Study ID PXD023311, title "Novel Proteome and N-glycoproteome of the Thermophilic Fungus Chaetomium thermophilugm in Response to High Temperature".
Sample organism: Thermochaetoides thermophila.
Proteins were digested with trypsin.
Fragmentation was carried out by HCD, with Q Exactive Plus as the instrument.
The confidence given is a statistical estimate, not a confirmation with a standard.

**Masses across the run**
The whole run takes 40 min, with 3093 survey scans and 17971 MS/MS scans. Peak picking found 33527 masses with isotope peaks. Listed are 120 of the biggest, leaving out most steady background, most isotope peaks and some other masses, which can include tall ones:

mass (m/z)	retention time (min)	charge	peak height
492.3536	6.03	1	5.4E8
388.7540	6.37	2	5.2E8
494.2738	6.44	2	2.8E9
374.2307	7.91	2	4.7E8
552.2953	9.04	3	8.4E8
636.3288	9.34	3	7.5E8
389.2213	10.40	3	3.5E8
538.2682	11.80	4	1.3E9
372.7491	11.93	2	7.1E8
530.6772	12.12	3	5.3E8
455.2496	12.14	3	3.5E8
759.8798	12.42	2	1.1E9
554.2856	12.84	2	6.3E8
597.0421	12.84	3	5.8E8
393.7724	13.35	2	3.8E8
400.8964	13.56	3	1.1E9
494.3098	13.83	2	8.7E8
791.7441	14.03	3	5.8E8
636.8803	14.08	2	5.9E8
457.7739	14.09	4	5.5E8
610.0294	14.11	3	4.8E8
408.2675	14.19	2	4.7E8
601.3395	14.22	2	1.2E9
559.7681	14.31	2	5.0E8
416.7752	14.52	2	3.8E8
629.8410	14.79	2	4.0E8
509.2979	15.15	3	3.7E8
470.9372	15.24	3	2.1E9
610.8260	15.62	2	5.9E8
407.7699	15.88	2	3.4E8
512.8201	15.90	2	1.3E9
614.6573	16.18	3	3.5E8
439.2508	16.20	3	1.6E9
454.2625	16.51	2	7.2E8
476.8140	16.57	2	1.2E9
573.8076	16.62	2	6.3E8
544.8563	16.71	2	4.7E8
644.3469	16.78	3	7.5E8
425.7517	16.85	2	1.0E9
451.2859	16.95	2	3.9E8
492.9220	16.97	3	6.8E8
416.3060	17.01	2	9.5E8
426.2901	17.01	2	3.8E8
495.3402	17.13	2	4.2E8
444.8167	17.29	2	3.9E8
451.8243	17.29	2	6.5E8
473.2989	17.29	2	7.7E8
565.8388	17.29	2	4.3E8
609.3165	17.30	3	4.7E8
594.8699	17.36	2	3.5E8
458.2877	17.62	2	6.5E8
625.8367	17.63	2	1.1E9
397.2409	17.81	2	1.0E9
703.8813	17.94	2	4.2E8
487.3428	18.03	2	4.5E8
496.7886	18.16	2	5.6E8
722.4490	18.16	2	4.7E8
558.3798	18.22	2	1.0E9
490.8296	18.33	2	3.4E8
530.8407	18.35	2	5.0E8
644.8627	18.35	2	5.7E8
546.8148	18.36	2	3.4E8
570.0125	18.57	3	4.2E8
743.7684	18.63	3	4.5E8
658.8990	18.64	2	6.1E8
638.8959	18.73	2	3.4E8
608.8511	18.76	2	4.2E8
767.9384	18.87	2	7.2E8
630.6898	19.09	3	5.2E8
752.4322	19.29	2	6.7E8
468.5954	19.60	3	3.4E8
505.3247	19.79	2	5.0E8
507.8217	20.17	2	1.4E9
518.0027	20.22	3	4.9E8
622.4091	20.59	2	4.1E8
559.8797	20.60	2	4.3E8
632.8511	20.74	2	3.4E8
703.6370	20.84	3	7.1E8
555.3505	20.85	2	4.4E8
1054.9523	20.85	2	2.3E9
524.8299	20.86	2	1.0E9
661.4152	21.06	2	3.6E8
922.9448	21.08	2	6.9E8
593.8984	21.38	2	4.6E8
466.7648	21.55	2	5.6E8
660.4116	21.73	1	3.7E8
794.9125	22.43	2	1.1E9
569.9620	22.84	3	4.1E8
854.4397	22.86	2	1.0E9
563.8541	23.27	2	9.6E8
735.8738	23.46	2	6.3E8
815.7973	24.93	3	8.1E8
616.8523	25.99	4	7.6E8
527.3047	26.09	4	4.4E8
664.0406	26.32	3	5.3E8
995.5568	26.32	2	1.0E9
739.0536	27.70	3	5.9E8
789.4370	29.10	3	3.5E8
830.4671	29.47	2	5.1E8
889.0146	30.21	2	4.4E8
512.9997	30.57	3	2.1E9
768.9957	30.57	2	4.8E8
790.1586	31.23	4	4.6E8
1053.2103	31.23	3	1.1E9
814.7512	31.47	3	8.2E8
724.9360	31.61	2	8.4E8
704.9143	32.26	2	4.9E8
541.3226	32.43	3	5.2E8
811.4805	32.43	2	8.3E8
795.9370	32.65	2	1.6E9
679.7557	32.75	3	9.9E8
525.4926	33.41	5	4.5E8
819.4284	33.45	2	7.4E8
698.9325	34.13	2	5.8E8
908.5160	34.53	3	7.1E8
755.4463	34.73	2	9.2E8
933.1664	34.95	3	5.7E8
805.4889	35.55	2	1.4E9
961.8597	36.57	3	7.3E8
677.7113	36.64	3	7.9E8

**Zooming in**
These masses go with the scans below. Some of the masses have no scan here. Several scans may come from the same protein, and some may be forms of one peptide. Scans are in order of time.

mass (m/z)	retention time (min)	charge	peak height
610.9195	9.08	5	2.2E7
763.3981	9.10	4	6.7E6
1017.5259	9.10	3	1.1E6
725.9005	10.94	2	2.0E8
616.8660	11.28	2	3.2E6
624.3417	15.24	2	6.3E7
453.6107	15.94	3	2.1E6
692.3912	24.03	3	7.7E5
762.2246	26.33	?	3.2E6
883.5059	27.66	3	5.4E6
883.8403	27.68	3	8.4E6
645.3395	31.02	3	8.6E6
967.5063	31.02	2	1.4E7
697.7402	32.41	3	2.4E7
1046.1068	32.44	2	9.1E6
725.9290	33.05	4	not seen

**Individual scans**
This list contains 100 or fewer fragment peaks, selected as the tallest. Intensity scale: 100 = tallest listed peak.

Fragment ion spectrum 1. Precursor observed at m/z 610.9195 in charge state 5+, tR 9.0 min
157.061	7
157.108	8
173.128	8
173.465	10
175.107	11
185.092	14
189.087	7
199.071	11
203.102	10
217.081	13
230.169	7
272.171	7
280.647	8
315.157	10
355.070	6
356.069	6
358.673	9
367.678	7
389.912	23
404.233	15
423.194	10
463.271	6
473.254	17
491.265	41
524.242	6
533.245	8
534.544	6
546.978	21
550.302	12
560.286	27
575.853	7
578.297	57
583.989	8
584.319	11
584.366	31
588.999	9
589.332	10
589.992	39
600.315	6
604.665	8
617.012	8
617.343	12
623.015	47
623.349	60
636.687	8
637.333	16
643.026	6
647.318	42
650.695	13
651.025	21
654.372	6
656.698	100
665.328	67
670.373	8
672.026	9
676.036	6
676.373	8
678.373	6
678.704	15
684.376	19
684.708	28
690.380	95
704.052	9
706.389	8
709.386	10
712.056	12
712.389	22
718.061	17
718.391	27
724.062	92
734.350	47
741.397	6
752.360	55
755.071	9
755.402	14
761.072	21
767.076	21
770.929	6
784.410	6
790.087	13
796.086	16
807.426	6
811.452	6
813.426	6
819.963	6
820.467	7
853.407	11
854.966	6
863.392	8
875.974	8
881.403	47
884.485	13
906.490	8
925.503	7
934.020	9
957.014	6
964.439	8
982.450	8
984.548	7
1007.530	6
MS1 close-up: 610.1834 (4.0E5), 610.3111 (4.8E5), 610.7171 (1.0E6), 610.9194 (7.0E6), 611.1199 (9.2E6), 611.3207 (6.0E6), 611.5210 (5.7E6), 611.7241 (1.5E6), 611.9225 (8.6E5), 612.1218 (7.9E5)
What it could be:
  [+229.1629]-SSSSSSETTTVEVQEDK[+229.1629]RPERPR - 99%
Assigned peaks:
y1-18 157.108
TT-28 internal 175.107
TT-18 internal 185.092
SE-28 internal 189.087
SE-18 internal 199.071
TT internal 203.102
SE internal 217.081
whole tag 230.169
y2 272.171
y7(3+) 389.912
b2 404.233
a3 463.271
b3-18 473.254
b3 491.265
y11(3+) 546.978
a4 550.302
b4-18 560.286
y7-17(2+) 575.853
b4 578.297
y7(2+) 584.366
y12(3+) 589.992
y13(3+) 623.015
y13(3+)+i 623.349
y5-17 637.333
b5-18 647.318
y5 654.372
y14(3+) 656.698
b5 665.328
y15(3+) 690.380
y16(3+) 724.062
b6-18 734.350
b6 752.360
y17(3+) 767.076
y18(3+) 796.086
y11-17(2+) 811.452
y11(2+) 819.963
y11(2+)+i 820.467
a7 853.407
b7-18 863.392
y12-17(2+) 875.974
b7 881.403
y12(2+) 884.485
y13-17(2+) 925.503
y13(2+) 934.020
b8-18 964.439
b8 982.450
y14(2+) 984.548

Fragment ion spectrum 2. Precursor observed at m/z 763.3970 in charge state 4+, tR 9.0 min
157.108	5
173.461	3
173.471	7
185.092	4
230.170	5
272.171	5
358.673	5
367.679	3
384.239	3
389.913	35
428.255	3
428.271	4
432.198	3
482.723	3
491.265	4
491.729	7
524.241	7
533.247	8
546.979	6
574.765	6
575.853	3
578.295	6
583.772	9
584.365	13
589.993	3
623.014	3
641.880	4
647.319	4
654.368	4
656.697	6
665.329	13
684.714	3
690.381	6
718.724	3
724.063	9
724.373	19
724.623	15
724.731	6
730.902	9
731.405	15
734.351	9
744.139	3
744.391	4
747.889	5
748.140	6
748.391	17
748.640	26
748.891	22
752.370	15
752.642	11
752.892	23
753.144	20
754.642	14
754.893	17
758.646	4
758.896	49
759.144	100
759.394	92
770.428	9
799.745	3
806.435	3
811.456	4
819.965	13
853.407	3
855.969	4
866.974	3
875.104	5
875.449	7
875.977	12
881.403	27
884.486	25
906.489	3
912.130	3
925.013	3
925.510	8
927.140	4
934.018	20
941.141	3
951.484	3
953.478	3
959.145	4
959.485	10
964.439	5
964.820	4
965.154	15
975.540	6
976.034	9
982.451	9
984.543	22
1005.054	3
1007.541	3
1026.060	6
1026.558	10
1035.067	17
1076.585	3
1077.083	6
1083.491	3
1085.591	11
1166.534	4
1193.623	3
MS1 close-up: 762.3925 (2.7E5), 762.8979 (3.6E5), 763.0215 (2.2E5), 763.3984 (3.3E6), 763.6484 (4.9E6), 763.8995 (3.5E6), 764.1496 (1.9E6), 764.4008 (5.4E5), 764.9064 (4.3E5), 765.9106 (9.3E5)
The same neutral mass as scan 1, at another charge and at about the same time. Shared peaks include scan 1's y12(2+), y12(3+), y13(2+), y13(3+), y14(2+), y14(3+), y15(3+) and y16(3+).
What it could be:
  [+229.1629]-SSSSSSETTTVEVQEDK[+229.1629]RPERPR - 99%
Assigned peaks:
y1-18 157.108
whole tag 230.170
y2 272.171
y7(3+) 389.913
y8(3+) 428.255
y3 428.271
b3 491.265
y11(3+) 546.979
y7-17(2+) 575.853
b4 578.295
y7(2+) 584.365
y12(3+) 589.993
y13(3+) 623.014
y8(2+) 641.880
b5-18 647.319
y5 654.368
y14(3+) 656.697
b5 665.329
y15(3+) 690.381
y16(3+) 724.063
b6-18 734.351
precursor-18(4+) 758.896
precursor-17(4+) 759.144
precursor-17(4+)+i 759.394
y10(2+) 770.428
b18(3+) 799.745
y11-17(2+) 811.456
y11(2+) 819.965
a7 853.407
b20(3+) 875.104
y12-17(2+) 875.977
b7 881.403
y12(2+) 884.486
y22(3+) 912.130
y13-18(2+) 925.013
y13-17(2+) 925.510
b21(3+) 927.140
y13(2+) 934.018
b22(3+) 959.485
b8-18 964.439
y14-18(2+) 975.540
y14-17(2+) 976.034
b8 982.451
y14(2+) 984.543
y15-18(2+) 1026.060
y15-17(2+) 1026.558
y15(2+) 1035.067
y16-18(2+) 1076.585
y16-17(2+) 1077.083
b9 1083.491
y16(2+) 1085.591
b10-18 1166.534
y18(2+) 1193.623

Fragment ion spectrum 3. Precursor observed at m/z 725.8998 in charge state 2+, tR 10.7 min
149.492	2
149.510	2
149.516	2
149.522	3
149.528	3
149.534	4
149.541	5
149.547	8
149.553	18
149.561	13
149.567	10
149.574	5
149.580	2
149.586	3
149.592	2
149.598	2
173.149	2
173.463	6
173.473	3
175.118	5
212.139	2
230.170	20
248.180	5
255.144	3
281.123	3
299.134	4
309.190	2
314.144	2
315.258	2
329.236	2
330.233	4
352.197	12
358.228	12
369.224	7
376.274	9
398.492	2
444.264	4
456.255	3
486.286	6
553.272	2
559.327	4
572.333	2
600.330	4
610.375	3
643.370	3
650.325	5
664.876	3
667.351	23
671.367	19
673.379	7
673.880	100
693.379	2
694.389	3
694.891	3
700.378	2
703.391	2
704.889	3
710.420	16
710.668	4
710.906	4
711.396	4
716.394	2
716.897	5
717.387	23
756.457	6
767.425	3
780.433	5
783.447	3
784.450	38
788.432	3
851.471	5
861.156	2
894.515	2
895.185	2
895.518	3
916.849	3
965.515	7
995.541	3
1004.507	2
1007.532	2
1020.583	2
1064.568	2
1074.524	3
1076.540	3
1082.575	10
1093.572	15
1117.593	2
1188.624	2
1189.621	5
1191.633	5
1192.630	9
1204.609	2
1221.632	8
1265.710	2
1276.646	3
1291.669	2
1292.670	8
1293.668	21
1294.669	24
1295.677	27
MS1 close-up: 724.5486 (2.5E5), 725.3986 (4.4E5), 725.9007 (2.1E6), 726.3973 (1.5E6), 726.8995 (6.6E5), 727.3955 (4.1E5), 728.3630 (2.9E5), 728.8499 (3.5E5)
What it could be:
  [+229.1629]-QQNAIPNSPPR - 99%
Assigned peaks:
y1 175.118
whole tag 230.170
y2-17 255.144
PNS-18 internal 281.123
PNS internal 299.134
QNA internal 314.144
a1 330.233
y3-17 352.197
b1 358.228
y3 369.224
y4 456.255
b2 486.286
y5-17 553.272
a3 572.333
b3 600.330
a4 643.370
y6-17 650.325
y6 667.351
b4 671.367
precursor-18(2+) 716.897
precursor-17(2+) 717.387
a5 756.457
b5-17 767.425
y7 780.433
b5 784.450
y8 851.471
y9 965.515
b7 995.541
b8-18 1064.568
y10-17 1076.540
b8 1082.575
y10 1093.572

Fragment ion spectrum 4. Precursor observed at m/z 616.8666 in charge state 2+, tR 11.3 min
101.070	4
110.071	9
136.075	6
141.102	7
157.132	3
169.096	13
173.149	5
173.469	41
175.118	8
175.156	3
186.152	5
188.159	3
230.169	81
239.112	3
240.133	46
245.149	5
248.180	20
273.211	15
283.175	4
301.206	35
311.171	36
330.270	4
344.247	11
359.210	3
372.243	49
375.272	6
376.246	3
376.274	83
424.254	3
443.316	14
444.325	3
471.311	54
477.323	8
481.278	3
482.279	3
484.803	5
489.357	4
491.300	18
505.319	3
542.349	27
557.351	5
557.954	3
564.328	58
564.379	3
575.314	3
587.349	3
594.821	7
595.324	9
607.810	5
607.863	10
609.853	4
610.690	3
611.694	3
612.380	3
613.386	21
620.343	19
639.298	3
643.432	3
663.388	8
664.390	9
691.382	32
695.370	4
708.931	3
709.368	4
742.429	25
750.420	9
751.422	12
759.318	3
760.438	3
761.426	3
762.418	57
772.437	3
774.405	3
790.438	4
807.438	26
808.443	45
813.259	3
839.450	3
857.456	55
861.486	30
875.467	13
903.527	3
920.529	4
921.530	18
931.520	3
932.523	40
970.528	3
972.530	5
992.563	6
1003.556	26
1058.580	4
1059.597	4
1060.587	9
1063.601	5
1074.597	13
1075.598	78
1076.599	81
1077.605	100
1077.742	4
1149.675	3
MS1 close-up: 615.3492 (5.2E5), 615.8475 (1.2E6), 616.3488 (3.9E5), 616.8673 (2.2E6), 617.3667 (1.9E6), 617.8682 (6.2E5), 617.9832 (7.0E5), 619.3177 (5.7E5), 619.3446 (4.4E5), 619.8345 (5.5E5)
What it could be:
  [+229.1629]-AAVAAEDK[+229.1629] - 99%
Assigned peaks:
whole tag 230.169
a1 273.211
b1 301.206
a2 344.247
b2 372.243
y1 376.274
a3 443.316
b3 471.311
y2 491.300
b4 542.349
precursor-18(2+) 607.863
b5 613.386
y3 620.343
y4 691.382
b6 742.429
y5 762.418
b7-18 839.450
b7 857.456
y6 861.486
y7 932.523

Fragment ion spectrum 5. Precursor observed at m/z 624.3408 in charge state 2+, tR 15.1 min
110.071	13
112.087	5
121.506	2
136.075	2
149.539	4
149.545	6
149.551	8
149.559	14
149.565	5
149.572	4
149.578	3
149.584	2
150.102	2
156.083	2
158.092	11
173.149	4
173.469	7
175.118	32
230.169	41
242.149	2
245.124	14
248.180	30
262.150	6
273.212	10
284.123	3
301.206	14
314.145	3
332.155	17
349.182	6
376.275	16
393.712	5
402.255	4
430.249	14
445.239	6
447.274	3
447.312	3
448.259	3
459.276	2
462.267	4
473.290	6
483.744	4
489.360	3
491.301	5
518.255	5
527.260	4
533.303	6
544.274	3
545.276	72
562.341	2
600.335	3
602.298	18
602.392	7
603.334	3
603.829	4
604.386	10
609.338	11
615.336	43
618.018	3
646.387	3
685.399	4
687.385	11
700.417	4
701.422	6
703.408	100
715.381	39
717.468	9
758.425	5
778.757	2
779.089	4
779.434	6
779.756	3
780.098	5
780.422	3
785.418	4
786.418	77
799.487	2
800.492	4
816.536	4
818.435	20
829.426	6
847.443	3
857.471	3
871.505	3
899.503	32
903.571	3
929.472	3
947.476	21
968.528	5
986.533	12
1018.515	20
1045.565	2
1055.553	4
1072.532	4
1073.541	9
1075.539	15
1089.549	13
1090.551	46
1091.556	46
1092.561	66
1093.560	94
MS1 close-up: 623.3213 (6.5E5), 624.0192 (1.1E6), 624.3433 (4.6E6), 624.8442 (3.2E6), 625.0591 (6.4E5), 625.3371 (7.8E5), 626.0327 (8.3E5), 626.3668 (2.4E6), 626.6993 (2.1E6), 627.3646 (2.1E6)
What it could be:
  [+229.1629]-AEDGLALSSR - 99%
Assigned peaks:
imm(R-17) 112.087
y1-17 158.092
y1 175.118
whole tag 230.169
GLA internal 242.149
y2-17 245.124
y2 262.150
a1 273.212
b1 301.206
y3-17 332.155
y3 349.182
a2 402.255
b2 430.249
y4-17 445.239
y4 462.267
b3-18 527.260
y5 533.303
b3 545.276
b4 602.298
precursor-18(2+) 615.336
y6 646.387
y7-18 685.399
a5 687.385
y7 703.408
b5 715.381
a6 758.425
b6 786.418
y8 818.435
a7 871.505
b7 899.503
y9-18 929.472
y9 947.476
b8-18 968.528
b8 986.533
b9-18 1055.553

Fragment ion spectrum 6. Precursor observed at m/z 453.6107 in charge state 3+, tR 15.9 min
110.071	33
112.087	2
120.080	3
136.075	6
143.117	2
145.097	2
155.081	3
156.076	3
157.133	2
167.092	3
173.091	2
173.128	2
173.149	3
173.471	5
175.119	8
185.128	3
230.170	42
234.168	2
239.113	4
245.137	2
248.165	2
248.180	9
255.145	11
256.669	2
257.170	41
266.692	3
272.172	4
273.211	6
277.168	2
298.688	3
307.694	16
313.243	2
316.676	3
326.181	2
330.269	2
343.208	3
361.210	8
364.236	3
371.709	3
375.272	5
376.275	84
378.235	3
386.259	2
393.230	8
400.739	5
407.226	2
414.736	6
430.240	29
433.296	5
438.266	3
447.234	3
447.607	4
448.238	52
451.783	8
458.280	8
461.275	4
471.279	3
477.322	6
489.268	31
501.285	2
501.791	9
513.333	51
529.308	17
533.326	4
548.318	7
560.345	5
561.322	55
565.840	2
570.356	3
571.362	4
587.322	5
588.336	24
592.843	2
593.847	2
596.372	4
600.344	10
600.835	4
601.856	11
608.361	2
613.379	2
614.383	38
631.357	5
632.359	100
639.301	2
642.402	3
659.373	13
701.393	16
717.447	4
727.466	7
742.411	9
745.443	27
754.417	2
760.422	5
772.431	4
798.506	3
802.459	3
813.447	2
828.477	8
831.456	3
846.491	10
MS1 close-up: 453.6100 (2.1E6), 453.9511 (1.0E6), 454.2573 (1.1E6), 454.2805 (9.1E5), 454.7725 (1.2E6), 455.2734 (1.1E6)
What it could be:
  [+229.1629]-W[+31.9898]LAITHK[+229.1629] - 90%
Assigned peaks:
imm(H) 110.071
LA-28 internal 157.133
LA internal 185.128
whole tag 230.170
TH internal 239.113
y2(2+) 257.170
y3-18(2+) 298.688
y3(2+) 307.694
y4(2+) 364.236
y1 376.275
precursor-18(3+) 447.607
b1 448.238
y2 513.333
a2 533.326
b2 561.322
y3-18 596.372
y3 614.383
b3 632.359
a4 717.447
y4 727.466
b4 745.443
y5 798.506
b5-18 828.477
b5 846.491

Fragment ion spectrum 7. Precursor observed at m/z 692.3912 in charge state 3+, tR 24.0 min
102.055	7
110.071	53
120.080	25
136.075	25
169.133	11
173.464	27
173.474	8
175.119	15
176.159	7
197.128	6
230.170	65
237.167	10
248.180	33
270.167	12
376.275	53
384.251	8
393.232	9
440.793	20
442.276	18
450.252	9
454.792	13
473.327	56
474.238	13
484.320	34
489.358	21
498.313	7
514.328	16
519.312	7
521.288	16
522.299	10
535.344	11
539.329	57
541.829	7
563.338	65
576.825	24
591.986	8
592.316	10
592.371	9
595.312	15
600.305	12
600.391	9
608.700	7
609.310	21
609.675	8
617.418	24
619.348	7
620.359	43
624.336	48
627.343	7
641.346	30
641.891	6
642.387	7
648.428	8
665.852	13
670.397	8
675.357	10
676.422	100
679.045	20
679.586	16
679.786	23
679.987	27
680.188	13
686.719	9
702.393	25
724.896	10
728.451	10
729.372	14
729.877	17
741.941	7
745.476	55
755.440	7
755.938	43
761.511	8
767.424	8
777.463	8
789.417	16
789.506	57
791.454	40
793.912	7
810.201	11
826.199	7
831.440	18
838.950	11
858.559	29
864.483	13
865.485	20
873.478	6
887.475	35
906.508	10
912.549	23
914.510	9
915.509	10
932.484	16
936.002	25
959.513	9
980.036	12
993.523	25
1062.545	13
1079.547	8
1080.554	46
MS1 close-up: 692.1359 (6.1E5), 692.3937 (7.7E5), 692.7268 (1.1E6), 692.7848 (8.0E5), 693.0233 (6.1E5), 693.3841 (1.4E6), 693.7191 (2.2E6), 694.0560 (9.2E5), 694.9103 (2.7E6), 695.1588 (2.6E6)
What it could be:
  [+229.1629]-YQVPFESHIQQLK[+229.1629] - 99%
Assigned peaks:
imm(E) 102.055
imm(H) 110.071
imm(F) 120.080
imm(Y) 136.075
whole tag 230.170
y1 376.275
b1 393.232
y2 489.358
y6(2+) 498.313
b2 521.288
y7(2+) 541.829
b8-18(2+) 600.305
y3-17 600.391
b8(2+) 609.310
y3 617.418
b3 620.359
b9(2+) 665.852
precursor-17(3+) 686.719
y4-17 728.451
b10(2+) 729.877
y4 745.476
b11(2+) 793.912
y5 858.559
b5 864.483
b6 993.523
b7-18 1062.545
b7 1080.554

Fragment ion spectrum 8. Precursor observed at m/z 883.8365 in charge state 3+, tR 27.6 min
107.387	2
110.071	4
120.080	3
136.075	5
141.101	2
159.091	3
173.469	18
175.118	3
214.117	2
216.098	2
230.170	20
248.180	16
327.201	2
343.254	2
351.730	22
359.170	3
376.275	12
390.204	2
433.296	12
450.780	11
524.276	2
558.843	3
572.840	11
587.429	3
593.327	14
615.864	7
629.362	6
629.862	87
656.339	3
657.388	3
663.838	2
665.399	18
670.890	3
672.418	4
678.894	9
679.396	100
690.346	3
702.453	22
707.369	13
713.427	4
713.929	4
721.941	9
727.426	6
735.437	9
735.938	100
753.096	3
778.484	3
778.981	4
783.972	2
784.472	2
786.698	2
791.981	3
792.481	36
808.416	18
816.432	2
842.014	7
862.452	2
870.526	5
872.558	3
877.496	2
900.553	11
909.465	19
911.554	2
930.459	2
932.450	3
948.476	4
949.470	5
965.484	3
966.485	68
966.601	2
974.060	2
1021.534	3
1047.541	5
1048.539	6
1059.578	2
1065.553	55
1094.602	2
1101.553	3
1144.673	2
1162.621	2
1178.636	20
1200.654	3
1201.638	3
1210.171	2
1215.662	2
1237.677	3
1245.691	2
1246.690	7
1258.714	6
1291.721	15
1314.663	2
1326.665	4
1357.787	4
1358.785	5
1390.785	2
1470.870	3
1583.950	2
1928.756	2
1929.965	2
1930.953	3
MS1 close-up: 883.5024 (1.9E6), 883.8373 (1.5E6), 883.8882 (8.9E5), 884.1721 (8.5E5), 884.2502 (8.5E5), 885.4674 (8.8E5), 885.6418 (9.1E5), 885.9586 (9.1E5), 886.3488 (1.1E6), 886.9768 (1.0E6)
What it could be:
  [+229.1629]-K[+229.1629]DPTPFNVLIVGTTNC[+57.0215]GK[+229.1629] isolated at M+1 - 99%
Assigned peaks:
imm(F) 120.080
NV internal 214.117
TN internal 216.098
whole tag 230.170
NVL internal 327.201
b2(2+) 351.730
PFN internal 359.170
y1 376.275
y2 433.296
b4(2+) 450.780
y8-18(2+) 524.276
b6(2+) 572.840
b1 587.429
y3 593.327
b7(2+) 629.862
PTPFNV internal 656.339
b8-17(2+) 670.890
b8(2+) 679.396
y4-17 690.346
b2 702.453
y4 707.369
b9-17(2+) 727.426
b9(2+) 735.938
b10-17(2+) 783.972
b10-17(2+)+i 784.472
b10(2+) 792.481
y5 808.416
b11(2+) 842.014
b12(2+) 870.526
a4 872.558
precursor-18(3+) 877.496
b4 900.553
y6 909.465
y7-18 948.476
y7 966.485
y8-18 1047.541
y8-18+i 1048.539
y8 1065.553
b6 1144.673
y9 1178.636
b7 1258.714
y10 1291.721
b8 1357.787
b8+i 1358.785
y11 1390.785
b9 1470.870
b10 1583.950

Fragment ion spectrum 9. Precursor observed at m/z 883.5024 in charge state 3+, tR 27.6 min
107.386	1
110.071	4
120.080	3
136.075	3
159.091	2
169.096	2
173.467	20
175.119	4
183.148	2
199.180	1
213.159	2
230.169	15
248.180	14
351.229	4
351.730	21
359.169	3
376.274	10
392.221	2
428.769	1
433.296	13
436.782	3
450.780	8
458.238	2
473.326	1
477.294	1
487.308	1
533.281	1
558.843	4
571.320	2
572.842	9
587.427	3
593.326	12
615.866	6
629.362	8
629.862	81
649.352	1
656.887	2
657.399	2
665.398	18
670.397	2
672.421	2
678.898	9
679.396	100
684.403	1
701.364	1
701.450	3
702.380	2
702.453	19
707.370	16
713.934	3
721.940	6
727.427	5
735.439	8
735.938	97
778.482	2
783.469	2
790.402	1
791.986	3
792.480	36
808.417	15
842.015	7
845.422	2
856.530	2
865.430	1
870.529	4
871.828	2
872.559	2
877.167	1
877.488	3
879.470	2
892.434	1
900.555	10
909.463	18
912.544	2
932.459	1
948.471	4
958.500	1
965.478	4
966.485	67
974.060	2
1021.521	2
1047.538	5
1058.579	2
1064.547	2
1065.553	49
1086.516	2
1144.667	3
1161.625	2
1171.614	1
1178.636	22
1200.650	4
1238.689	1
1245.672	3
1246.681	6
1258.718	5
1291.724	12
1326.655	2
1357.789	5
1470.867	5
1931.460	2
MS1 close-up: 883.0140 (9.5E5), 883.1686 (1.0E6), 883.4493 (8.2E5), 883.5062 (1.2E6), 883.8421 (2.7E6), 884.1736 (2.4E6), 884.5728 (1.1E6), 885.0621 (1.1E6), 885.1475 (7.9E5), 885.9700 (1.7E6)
What it could be:
  [+229.1629]-K[+229.1629]DPTPFNVLIVGTTNC[+57.0215]GK[+229.1629] - 99%
Assigned peaks:
imm(F) 120.080
VL internal 213.159
whole tag 230.169
b2(2+) 351.730
PFN internal 359.169
y1 376.274
y2 433.296
b4(2+) 450.780
PFNV internal 458.238
y8(2+) 533.281
PFNVL internal 571.320
b6(2+) 572.842
b1 587.427
y3 593.326
b7(2+) 629.862
b8-18(2+) 670.397
b8(2+) 679.396
PFNVLI internal 684.403
b2 702.453
y4 707.370
b9-17(2+) 727.427
b9(2+) 735.938
b10-18(2+) 783.469
y5-18 790.402
b10(2+) 792.480
y5 808.417
b11(2+) 842.015
b12(2+) 870.529
a4 872.559
y6-17 892.434
b4 900.555
y6 909.463
b13-17(2+) 912.544
y7-18 948.471
y7 966.485
y8-18 1047.538
y8 1065.553
b6 1144.667
y9 1178.636
b7 1258.718
y10 1291.724
b8 1357.789
b9 1470.867

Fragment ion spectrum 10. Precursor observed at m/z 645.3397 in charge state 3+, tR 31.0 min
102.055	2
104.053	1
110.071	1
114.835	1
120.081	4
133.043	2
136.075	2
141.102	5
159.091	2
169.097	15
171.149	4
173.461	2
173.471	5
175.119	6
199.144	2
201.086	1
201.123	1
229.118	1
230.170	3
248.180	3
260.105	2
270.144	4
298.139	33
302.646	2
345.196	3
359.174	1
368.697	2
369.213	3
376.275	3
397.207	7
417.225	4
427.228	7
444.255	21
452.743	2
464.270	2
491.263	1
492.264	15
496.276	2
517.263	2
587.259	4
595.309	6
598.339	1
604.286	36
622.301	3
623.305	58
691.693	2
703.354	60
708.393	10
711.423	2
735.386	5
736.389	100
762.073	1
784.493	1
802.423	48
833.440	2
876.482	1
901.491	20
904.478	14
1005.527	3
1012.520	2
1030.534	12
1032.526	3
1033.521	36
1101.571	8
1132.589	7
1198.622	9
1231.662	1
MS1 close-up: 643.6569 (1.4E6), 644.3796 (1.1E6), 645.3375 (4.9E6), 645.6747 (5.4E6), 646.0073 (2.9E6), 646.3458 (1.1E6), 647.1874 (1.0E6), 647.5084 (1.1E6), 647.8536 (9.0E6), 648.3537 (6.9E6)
What it could be:
  [+229.1629]-DFMIPAEVVVC[+57.0215]PTAR - 99%
Assigned peaks:
imm(E) 102.055
imm(M) 104.053
imm(F) 120.081
imm(C(cam)) 133.043
PA-28 internal 141.102
PA internal 169.097
VV-28 internal 171.149
y1 175.119
VV internal 199.144
AE internal 201.086
EV-28 internal 201.123
EV internal 229.118
whole tag 230.170
VC[+57.0215] internal 260.105
PTA internal 270.144
PAE internal 298.139
y5(2+) 302.646
b1 345.196
VVC[+57.0215] internal 359.174
PAEV internal 397.207
y4-17 427.228
y4 444.255
a2 464.270
b2 492.264
PAEVV internal 496.276
y5-17 587.259
a3 595.309
y5 604.286
b3 623.305
y6 703.354
a4 708.393
b4 736.389
y7 802.423
b5 833.440
a6 876.482
y8 901.491
b6 904.478
a7 1005.527
y9-18 1012.520
y9 1030.534
b7 1033.521
y10 1101.571
b8 1132.589
y11 1198.622
b9 1231.662

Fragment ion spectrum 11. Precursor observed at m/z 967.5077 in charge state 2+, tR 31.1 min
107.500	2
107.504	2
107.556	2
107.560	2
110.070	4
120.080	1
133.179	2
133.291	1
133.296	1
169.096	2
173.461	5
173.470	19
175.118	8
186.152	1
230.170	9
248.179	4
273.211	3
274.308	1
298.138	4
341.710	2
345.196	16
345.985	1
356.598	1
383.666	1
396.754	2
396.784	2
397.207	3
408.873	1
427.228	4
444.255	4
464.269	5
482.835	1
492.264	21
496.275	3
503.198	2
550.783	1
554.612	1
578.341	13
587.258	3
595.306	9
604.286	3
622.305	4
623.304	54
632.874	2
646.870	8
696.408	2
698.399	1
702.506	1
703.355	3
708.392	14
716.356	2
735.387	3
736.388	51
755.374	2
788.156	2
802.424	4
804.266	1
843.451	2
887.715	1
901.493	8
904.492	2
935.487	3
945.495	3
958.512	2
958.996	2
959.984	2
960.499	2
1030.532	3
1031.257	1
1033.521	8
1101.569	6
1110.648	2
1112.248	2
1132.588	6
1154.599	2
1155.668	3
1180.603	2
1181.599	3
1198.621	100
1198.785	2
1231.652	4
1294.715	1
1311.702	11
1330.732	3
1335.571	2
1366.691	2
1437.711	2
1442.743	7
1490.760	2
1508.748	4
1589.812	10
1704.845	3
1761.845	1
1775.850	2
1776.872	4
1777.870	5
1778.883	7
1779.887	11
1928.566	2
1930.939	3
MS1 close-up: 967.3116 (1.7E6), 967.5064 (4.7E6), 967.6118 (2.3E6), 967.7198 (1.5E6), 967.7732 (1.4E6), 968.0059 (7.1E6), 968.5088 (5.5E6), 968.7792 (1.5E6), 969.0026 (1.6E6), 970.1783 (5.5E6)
The same neutral mass as scan 10, in a different charge state and at about the same time. Recurring here: that scan's y4, y5, y6, y7, y8, y9, y10 and y11.
What it could be:
  [+229.1629]-DFMIPAEVVVC[+57.0215]PTAR - 99%
Assigned peaks:
imm(F) 120.080
PA internal 169.096
y1 175.118
whole tag 230.170
PAE internal 298.138
b1 345.196
PAEV internal 397.207
y4-17 427.228
y4 444.255
a2 464.269
b2 492.264
PAEVV internal 496.275
y5-17 587.258
a3 595.306
y5 604.286
b3 623.304
y6 703.355
a4 708.392
b4 736.388
y7 802.424
y8 901.493
precursor-17(2+) 958.996
y9 1030.532
b7 1033.521
y10 1101.569
b8 1132.588
y11-18 1180.603
y11-17 1181.599
y11 1198.621
b9 1231.652
y12 1311.702
b10 1330.732
y13 1442.743
b11 1490.760
y14 1589.812

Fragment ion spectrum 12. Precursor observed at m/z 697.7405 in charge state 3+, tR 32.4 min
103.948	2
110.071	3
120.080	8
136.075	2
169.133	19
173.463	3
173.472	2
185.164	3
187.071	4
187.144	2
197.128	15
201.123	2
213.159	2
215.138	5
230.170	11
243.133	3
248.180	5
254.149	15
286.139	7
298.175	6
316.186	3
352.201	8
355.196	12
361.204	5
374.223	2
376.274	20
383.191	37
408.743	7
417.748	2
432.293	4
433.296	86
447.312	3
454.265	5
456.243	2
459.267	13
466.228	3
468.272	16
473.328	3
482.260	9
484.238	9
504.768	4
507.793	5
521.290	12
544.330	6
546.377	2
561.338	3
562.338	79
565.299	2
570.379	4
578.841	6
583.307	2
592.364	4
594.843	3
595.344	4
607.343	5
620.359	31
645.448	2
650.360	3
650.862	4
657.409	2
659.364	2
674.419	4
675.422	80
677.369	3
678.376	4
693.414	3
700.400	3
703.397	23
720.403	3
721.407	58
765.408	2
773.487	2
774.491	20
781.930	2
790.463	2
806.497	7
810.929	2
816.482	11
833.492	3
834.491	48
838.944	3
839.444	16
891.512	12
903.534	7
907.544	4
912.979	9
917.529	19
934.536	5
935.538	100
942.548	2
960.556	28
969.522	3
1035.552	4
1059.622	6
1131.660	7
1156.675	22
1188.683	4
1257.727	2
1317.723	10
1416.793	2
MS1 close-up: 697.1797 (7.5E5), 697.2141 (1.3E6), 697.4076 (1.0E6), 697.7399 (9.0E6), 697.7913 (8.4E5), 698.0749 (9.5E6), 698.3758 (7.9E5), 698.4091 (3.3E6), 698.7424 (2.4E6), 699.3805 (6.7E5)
What it could be:
  [+229.1629]-GSFVTITPVGEVLEGK[+229.1629] - 99%
Assigned peaks:
imm(F) 120.080
PV-28 internal 169.133
VL-28 internal 185.164
GE internal 187.071
TI-28 internal 187.144
PV internal 197.128
VT internal 201.123
VL internal 213.159
TI internal 215.138
whole tag 230.170
LE internal 243.133
PVG internal 254.149
VGE internal 286.139
TPV internal 298.175
TIT internal 316.186
TPVG internal 355.196
b2 374.223
y1 376.274
PVGE internal 383.191
y2 433.296
PVGEV internal 482.260
b3 521.290
y3-18 544.330
y3 562.338
y9(2+) 578.841
a4 592.364
PVGEVL internal 595.344
b4 620.359
y4-18 657.409
y4 675.422
a5 693.414
b5-18 703.397
b5 721.407
y5 774.491
a6 806.497
b6-18 816.482
b6 834.491
y6 903.534
a7 907.544
b7-18 917.529
b7 935.538
y7-18 942.548
y7 960.556
y8 1059.622
b9 1131.660
y9 1156.675
b10 1188.683
y10 1257.727
b11 1317.723
b12 1416.793

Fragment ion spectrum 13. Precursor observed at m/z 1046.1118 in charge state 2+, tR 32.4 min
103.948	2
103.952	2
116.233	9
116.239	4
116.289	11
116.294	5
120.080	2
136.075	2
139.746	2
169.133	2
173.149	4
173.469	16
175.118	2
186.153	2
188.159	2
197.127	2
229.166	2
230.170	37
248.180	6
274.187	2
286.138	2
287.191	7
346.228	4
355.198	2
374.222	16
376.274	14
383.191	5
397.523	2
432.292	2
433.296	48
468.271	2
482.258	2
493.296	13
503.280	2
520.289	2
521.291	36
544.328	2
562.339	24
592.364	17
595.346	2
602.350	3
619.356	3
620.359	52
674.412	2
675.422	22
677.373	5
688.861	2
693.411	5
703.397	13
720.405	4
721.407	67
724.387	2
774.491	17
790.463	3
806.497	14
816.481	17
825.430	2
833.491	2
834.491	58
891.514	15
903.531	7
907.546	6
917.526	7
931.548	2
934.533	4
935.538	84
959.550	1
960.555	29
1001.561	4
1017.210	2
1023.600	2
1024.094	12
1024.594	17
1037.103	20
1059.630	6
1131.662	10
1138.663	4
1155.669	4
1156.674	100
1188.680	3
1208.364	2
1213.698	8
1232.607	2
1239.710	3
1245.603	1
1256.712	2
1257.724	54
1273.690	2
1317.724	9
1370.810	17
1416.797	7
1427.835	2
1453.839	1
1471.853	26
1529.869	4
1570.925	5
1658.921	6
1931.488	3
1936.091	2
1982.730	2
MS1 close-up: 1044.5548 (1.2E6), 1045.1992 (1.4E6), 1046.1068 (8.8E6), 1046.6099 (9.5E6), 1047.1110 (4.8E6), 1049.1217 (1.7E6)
Same neutral mass as scan 12, in a different charge state and at about the same time. Recurring here: scan 12's y3, y4, y5, y6, y7, y8, y9 and y10.
What it could be:
  [+229.1629]-GSFVTITPVGEVLEGK[+229.1629] - 90%
Assigned peaks:
imm(F) 120.080
PV-28 internal 169.133
PV internal 197.127
whole tag 230.170
VGE internal 286.138
b1 287.191
a2 346.228
TPVG internal 355.198
b2 374.222
y1 376.274
PVGE internal 383.191
y2 433.296
PVGEV internal 482.258
a3 493.296
b3-18 503.280
b3 521.291
y3-18 544.328
y3 562.339
a4 592.364
PVGEVL internal 595.346
b4-18 602.350
b4 620.359
y4 675.422
a5 693.411
b5-18 703.397
b5 721.407
y5 774.491
a6 806.497
b6-18 816.481
b6 834.491
y6 903.531
a7 907.546
b7-18 917.526
b7 935.538
y7 960.555
precursor-18(2+) 1037.103
y8 1059.630
b9 1131.662
y9-18 1138.663
y9 1156.674
b10 1188.680
y10-18 1239.710
y10 1257.724
b11 1317.724
y11 1370.810
b12 1416.797
y12-18 1453.839
y12 1471.853
b13 1529.869
y13 1570.925
b14 1658.921

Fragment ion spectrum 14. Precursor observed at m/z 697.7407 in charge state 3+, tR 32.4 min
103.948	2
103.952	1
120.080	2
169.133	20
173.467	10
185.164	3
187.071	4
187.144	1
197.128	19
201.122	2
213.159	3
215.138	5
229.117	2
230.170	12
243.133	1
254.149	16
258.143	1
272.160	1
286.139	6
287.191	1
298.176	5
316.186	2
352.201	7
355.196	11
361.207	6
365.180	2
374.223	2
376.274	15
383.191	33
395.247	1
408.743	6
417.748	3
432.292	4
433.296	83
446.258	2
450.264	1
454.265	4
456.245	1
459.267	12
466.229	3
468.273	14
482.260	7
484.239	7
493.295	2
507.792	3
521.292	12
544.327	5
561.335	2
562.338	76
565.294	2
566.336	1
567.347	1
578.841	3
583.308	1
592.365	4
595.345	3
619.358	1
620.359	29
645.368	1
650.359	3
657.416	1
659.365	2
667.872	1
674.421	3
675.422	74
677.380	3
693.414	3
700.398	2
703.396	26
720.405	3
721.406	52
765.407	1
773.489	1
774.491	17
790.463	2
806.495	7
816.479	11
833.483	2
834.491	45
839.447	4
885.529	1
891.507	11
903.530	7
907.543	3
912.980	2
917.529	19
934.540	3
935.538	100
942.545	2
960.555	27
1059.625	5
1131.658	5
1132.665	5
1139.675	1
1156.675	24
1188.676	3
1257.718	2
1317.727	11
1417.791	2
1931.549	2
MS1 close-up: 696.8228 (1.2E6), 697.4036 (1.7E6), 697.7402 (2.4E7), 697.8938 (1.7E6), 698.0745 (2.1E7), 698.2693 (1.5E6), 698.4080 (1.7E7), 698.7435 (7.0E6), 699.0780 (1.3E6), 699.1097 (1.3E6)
Same precursor as scan 12 and at about the same time. Shared peaks include that scan's y4, y5, y6, y7, y8, y9, y9(2+) and y10.
What it could be:
  [+229.1629]-GSFVTITPVGEVLEGK[+229.1629] - 99%
Assigned peaks:
imm(F) 120.080
PV-28 internal 169.133
VL-28 internal 185.164
GE internal 187.071
TI-28 internal 187.144
PV internal 197.128
VT internal 201.122
VL internal 213.159
TI internal 215.138
EV internal 229.117
whole tag 230.170
LE internal 243.133
PVG internal 254.149
VGE internal 286.139
b1 287.191
TPV internal 298.176
TIT internal 316.186
TPVG internal 355.196
b2 374.223
y1 376.274
PVGE internal 383.191
y2 433.296
PVGEV internal 482.260
a3 493.295
b3 521.292
y3-18 544.327
y3 562.338
y9(2+) 578.841
a4 592.365
PVGEVL internal 595.345
b4 620.359
y4-18 657.416
y4 675.422
a5 693.414
b5-18 703.396
b5 721.406
y5 774.491
a6 806.495
b6-18 816.479
b6 834.491
y6-18 885.529
y6 903.530
a7 907.543
b7-18 917.529
b7 935.538
y7-18 942.545
y7 960.555
y8 1059.625
b9 1131.658
b9+i 1132.665
y9 1156.675
b10 1188.676
y10 1257.718
b11 1317.727

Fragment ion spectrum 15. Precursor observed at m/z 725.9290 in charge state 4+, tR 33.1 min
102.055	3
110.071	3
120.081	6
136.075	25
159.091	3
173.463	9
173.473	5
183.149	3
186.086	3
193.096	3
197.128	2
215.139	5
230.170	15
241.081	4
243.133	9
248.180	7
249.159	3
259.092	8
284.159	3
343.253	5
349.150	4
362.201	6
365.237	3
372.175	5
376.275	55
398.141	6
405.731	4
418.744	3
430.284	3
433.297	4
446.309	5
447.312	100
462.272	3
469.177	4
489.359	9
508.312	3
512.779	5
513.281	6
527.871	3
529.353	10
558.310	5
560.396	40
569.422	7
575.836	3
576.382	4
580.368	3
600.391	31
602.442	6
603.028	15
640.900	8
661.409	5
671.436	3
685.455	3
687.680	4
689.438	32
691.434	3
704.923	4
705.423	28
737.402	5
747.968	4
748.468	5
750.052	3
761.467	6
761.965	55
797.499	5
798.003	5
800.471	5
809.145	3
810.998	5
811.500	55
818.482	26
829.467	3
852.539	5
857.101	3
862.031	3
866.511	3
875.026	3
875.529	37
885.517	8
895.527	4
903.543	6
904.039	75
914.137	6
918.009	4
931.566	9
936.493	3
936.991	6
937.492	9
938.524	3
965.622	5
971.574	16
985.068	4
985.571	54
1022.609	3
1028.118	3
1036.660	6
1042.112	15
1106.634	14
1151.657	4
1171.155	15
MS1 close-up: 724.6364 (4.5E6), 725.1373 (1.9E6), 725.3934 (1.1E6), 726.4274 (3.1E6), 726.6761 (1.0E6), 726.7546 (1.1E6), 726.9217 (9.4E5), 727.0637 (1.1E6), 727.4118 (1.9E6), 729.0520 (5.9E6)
What it could be:
  [+229.1629]-LSVAPPK[+229.1629]EELVQGYLEEIAK[+229.1629] - 99%
Assigned peaks:
imm(E) 102.055
imm(Y) 136.075
QG internal 186.086
EL-28 internal 215.139
whole tag 230.170
EE-18 internal 241.081
EL internal 243.133
EE internal 259.092
b1 343.253
QGY internal 349.150
EEL internal 372.175
y1 376.275
b2 430.284
y2 447.312
b3 529.353
y3 560.396
b7(2+) 576.382
b4 600.391
b8(2+) 640.900
y4 689.438
b9(2+) 705.423
b10(2+) 761.965
y5-18 800.471
b11(2+) 811.500
y5 818.482
b12(2+) 875.529
b13-17(2+) 895.527
b13(2+) 904.039
y6 931.566
b14(2+) 985.571
b15(2+) 1042.112
b16(2+) 1106.634
y8 1151.657
b17(2+) 1171.155

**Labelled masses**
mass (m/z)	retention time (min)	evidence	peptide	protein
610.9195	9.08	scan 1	[+229.1629]-SSSSSSETTTVEVQEDK[+229.1629]RPERPR	Ribonuclease III-like protein (G0SCV2)
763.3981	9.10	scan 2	[+229.1629]-SSSSSSETTTVEVQEDK[+229.1629]RPERPR	Ribonuclease III-like protein (G0SCV2)
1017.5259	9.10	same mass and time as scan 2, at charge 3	[+229.1629]-SSSSSSETTTVEVQEDK[+229.1629]RPERPR	Ribonuclease III-like protein (G0SCV2)
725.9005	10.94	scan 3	[+229.1629]-QQNAIPNSPPR	Putative GTP binding protein (G0S131)
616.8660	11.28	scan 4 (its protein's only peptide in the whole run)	[+229.1629]-AAVAAEDK[+229.1629]	Putative RNA-binding protein (G0S1H0) (rests on one peptide)
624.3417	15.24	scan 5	[+229.1629]-AEDGLALSSR	Pantoate--beta-alanine ligase (G0S4J3)
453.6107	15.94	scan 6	[+229.1629]-W[+31.9898]LAITHK[+229.1629]	Ribonuclease III-like protein (G0SCV2)
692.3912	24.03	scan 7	[+229.1629]-YQVPFESHIQQLK[+229.1629]	nitric oxide dioxygenase (G0SCY1)
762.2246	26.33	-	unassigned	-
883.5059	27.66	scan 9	[+229.1629]-K[+229.1629]DPTPFNVLIVGTTNC[+57.0215]GK[+229.1629]	Putative GTP binding protein (G0S131)
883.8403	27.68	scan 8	[+229.1629]-K[+229.1629]DPTPFNVLIVGTTNC[+57.0215]GK[+229.1629] isolated at M+1	Putative GTP binding protein (G0S131)
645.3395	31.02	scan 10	[+229.1629]-DFMIPAEVVVC[+57.0215]PTAR	Pantoate--beta-alanine ligase (G0S4J3)
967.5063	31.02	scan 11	[+229.1629]-DFMIPAEVVVC[+57.0215]PTAR	Pantoate--beta-alanine ligase (G0S4J3)
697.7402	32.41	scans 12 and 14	[+229.1629]-GSFVTITPVGEVLEGK[+229.1629]	Pantoate--beta-alanine ligase (G0S4J3)
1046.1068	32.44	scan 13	[+229.1629]-GSFVTITPVGEVLEGK[+229.1629]	Pantoate--beta-alanine ligase (G0S4J3)
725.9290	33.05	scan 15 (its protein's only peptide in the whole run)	[+229.1629]-LSVAPPK[+229.1629]EELVQGYLEEIAK[+229.1629]	Uncharacterized protein (G0S659) (rests on one peptide)

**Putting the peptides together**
- Scans 1, 2 and 6: 2 peptides of Ribonuclease III-like protein (CTHT_0050320, G0SCV2, Chaetomium thermophilum). These scans cover residues 42-64 and 121-127 of its 539 residues.
- Scans 3, 8 and 9: 2 peptides of Putative GTP binding protein (CTHT_0012160, G0S131, Chaetomium thermophilum). These scans cover residues 33-43 and 142-159 of its 525 residues.
- Scans 5, 10, 11, 12, 13 and 14: 3 peptides of Pantoate--beta-alanine ligase (CTHT_0031170, G0S4J3, Chaetomium thermophilum). These scans cover residues 146-161 and 205-229 of its 356 residues.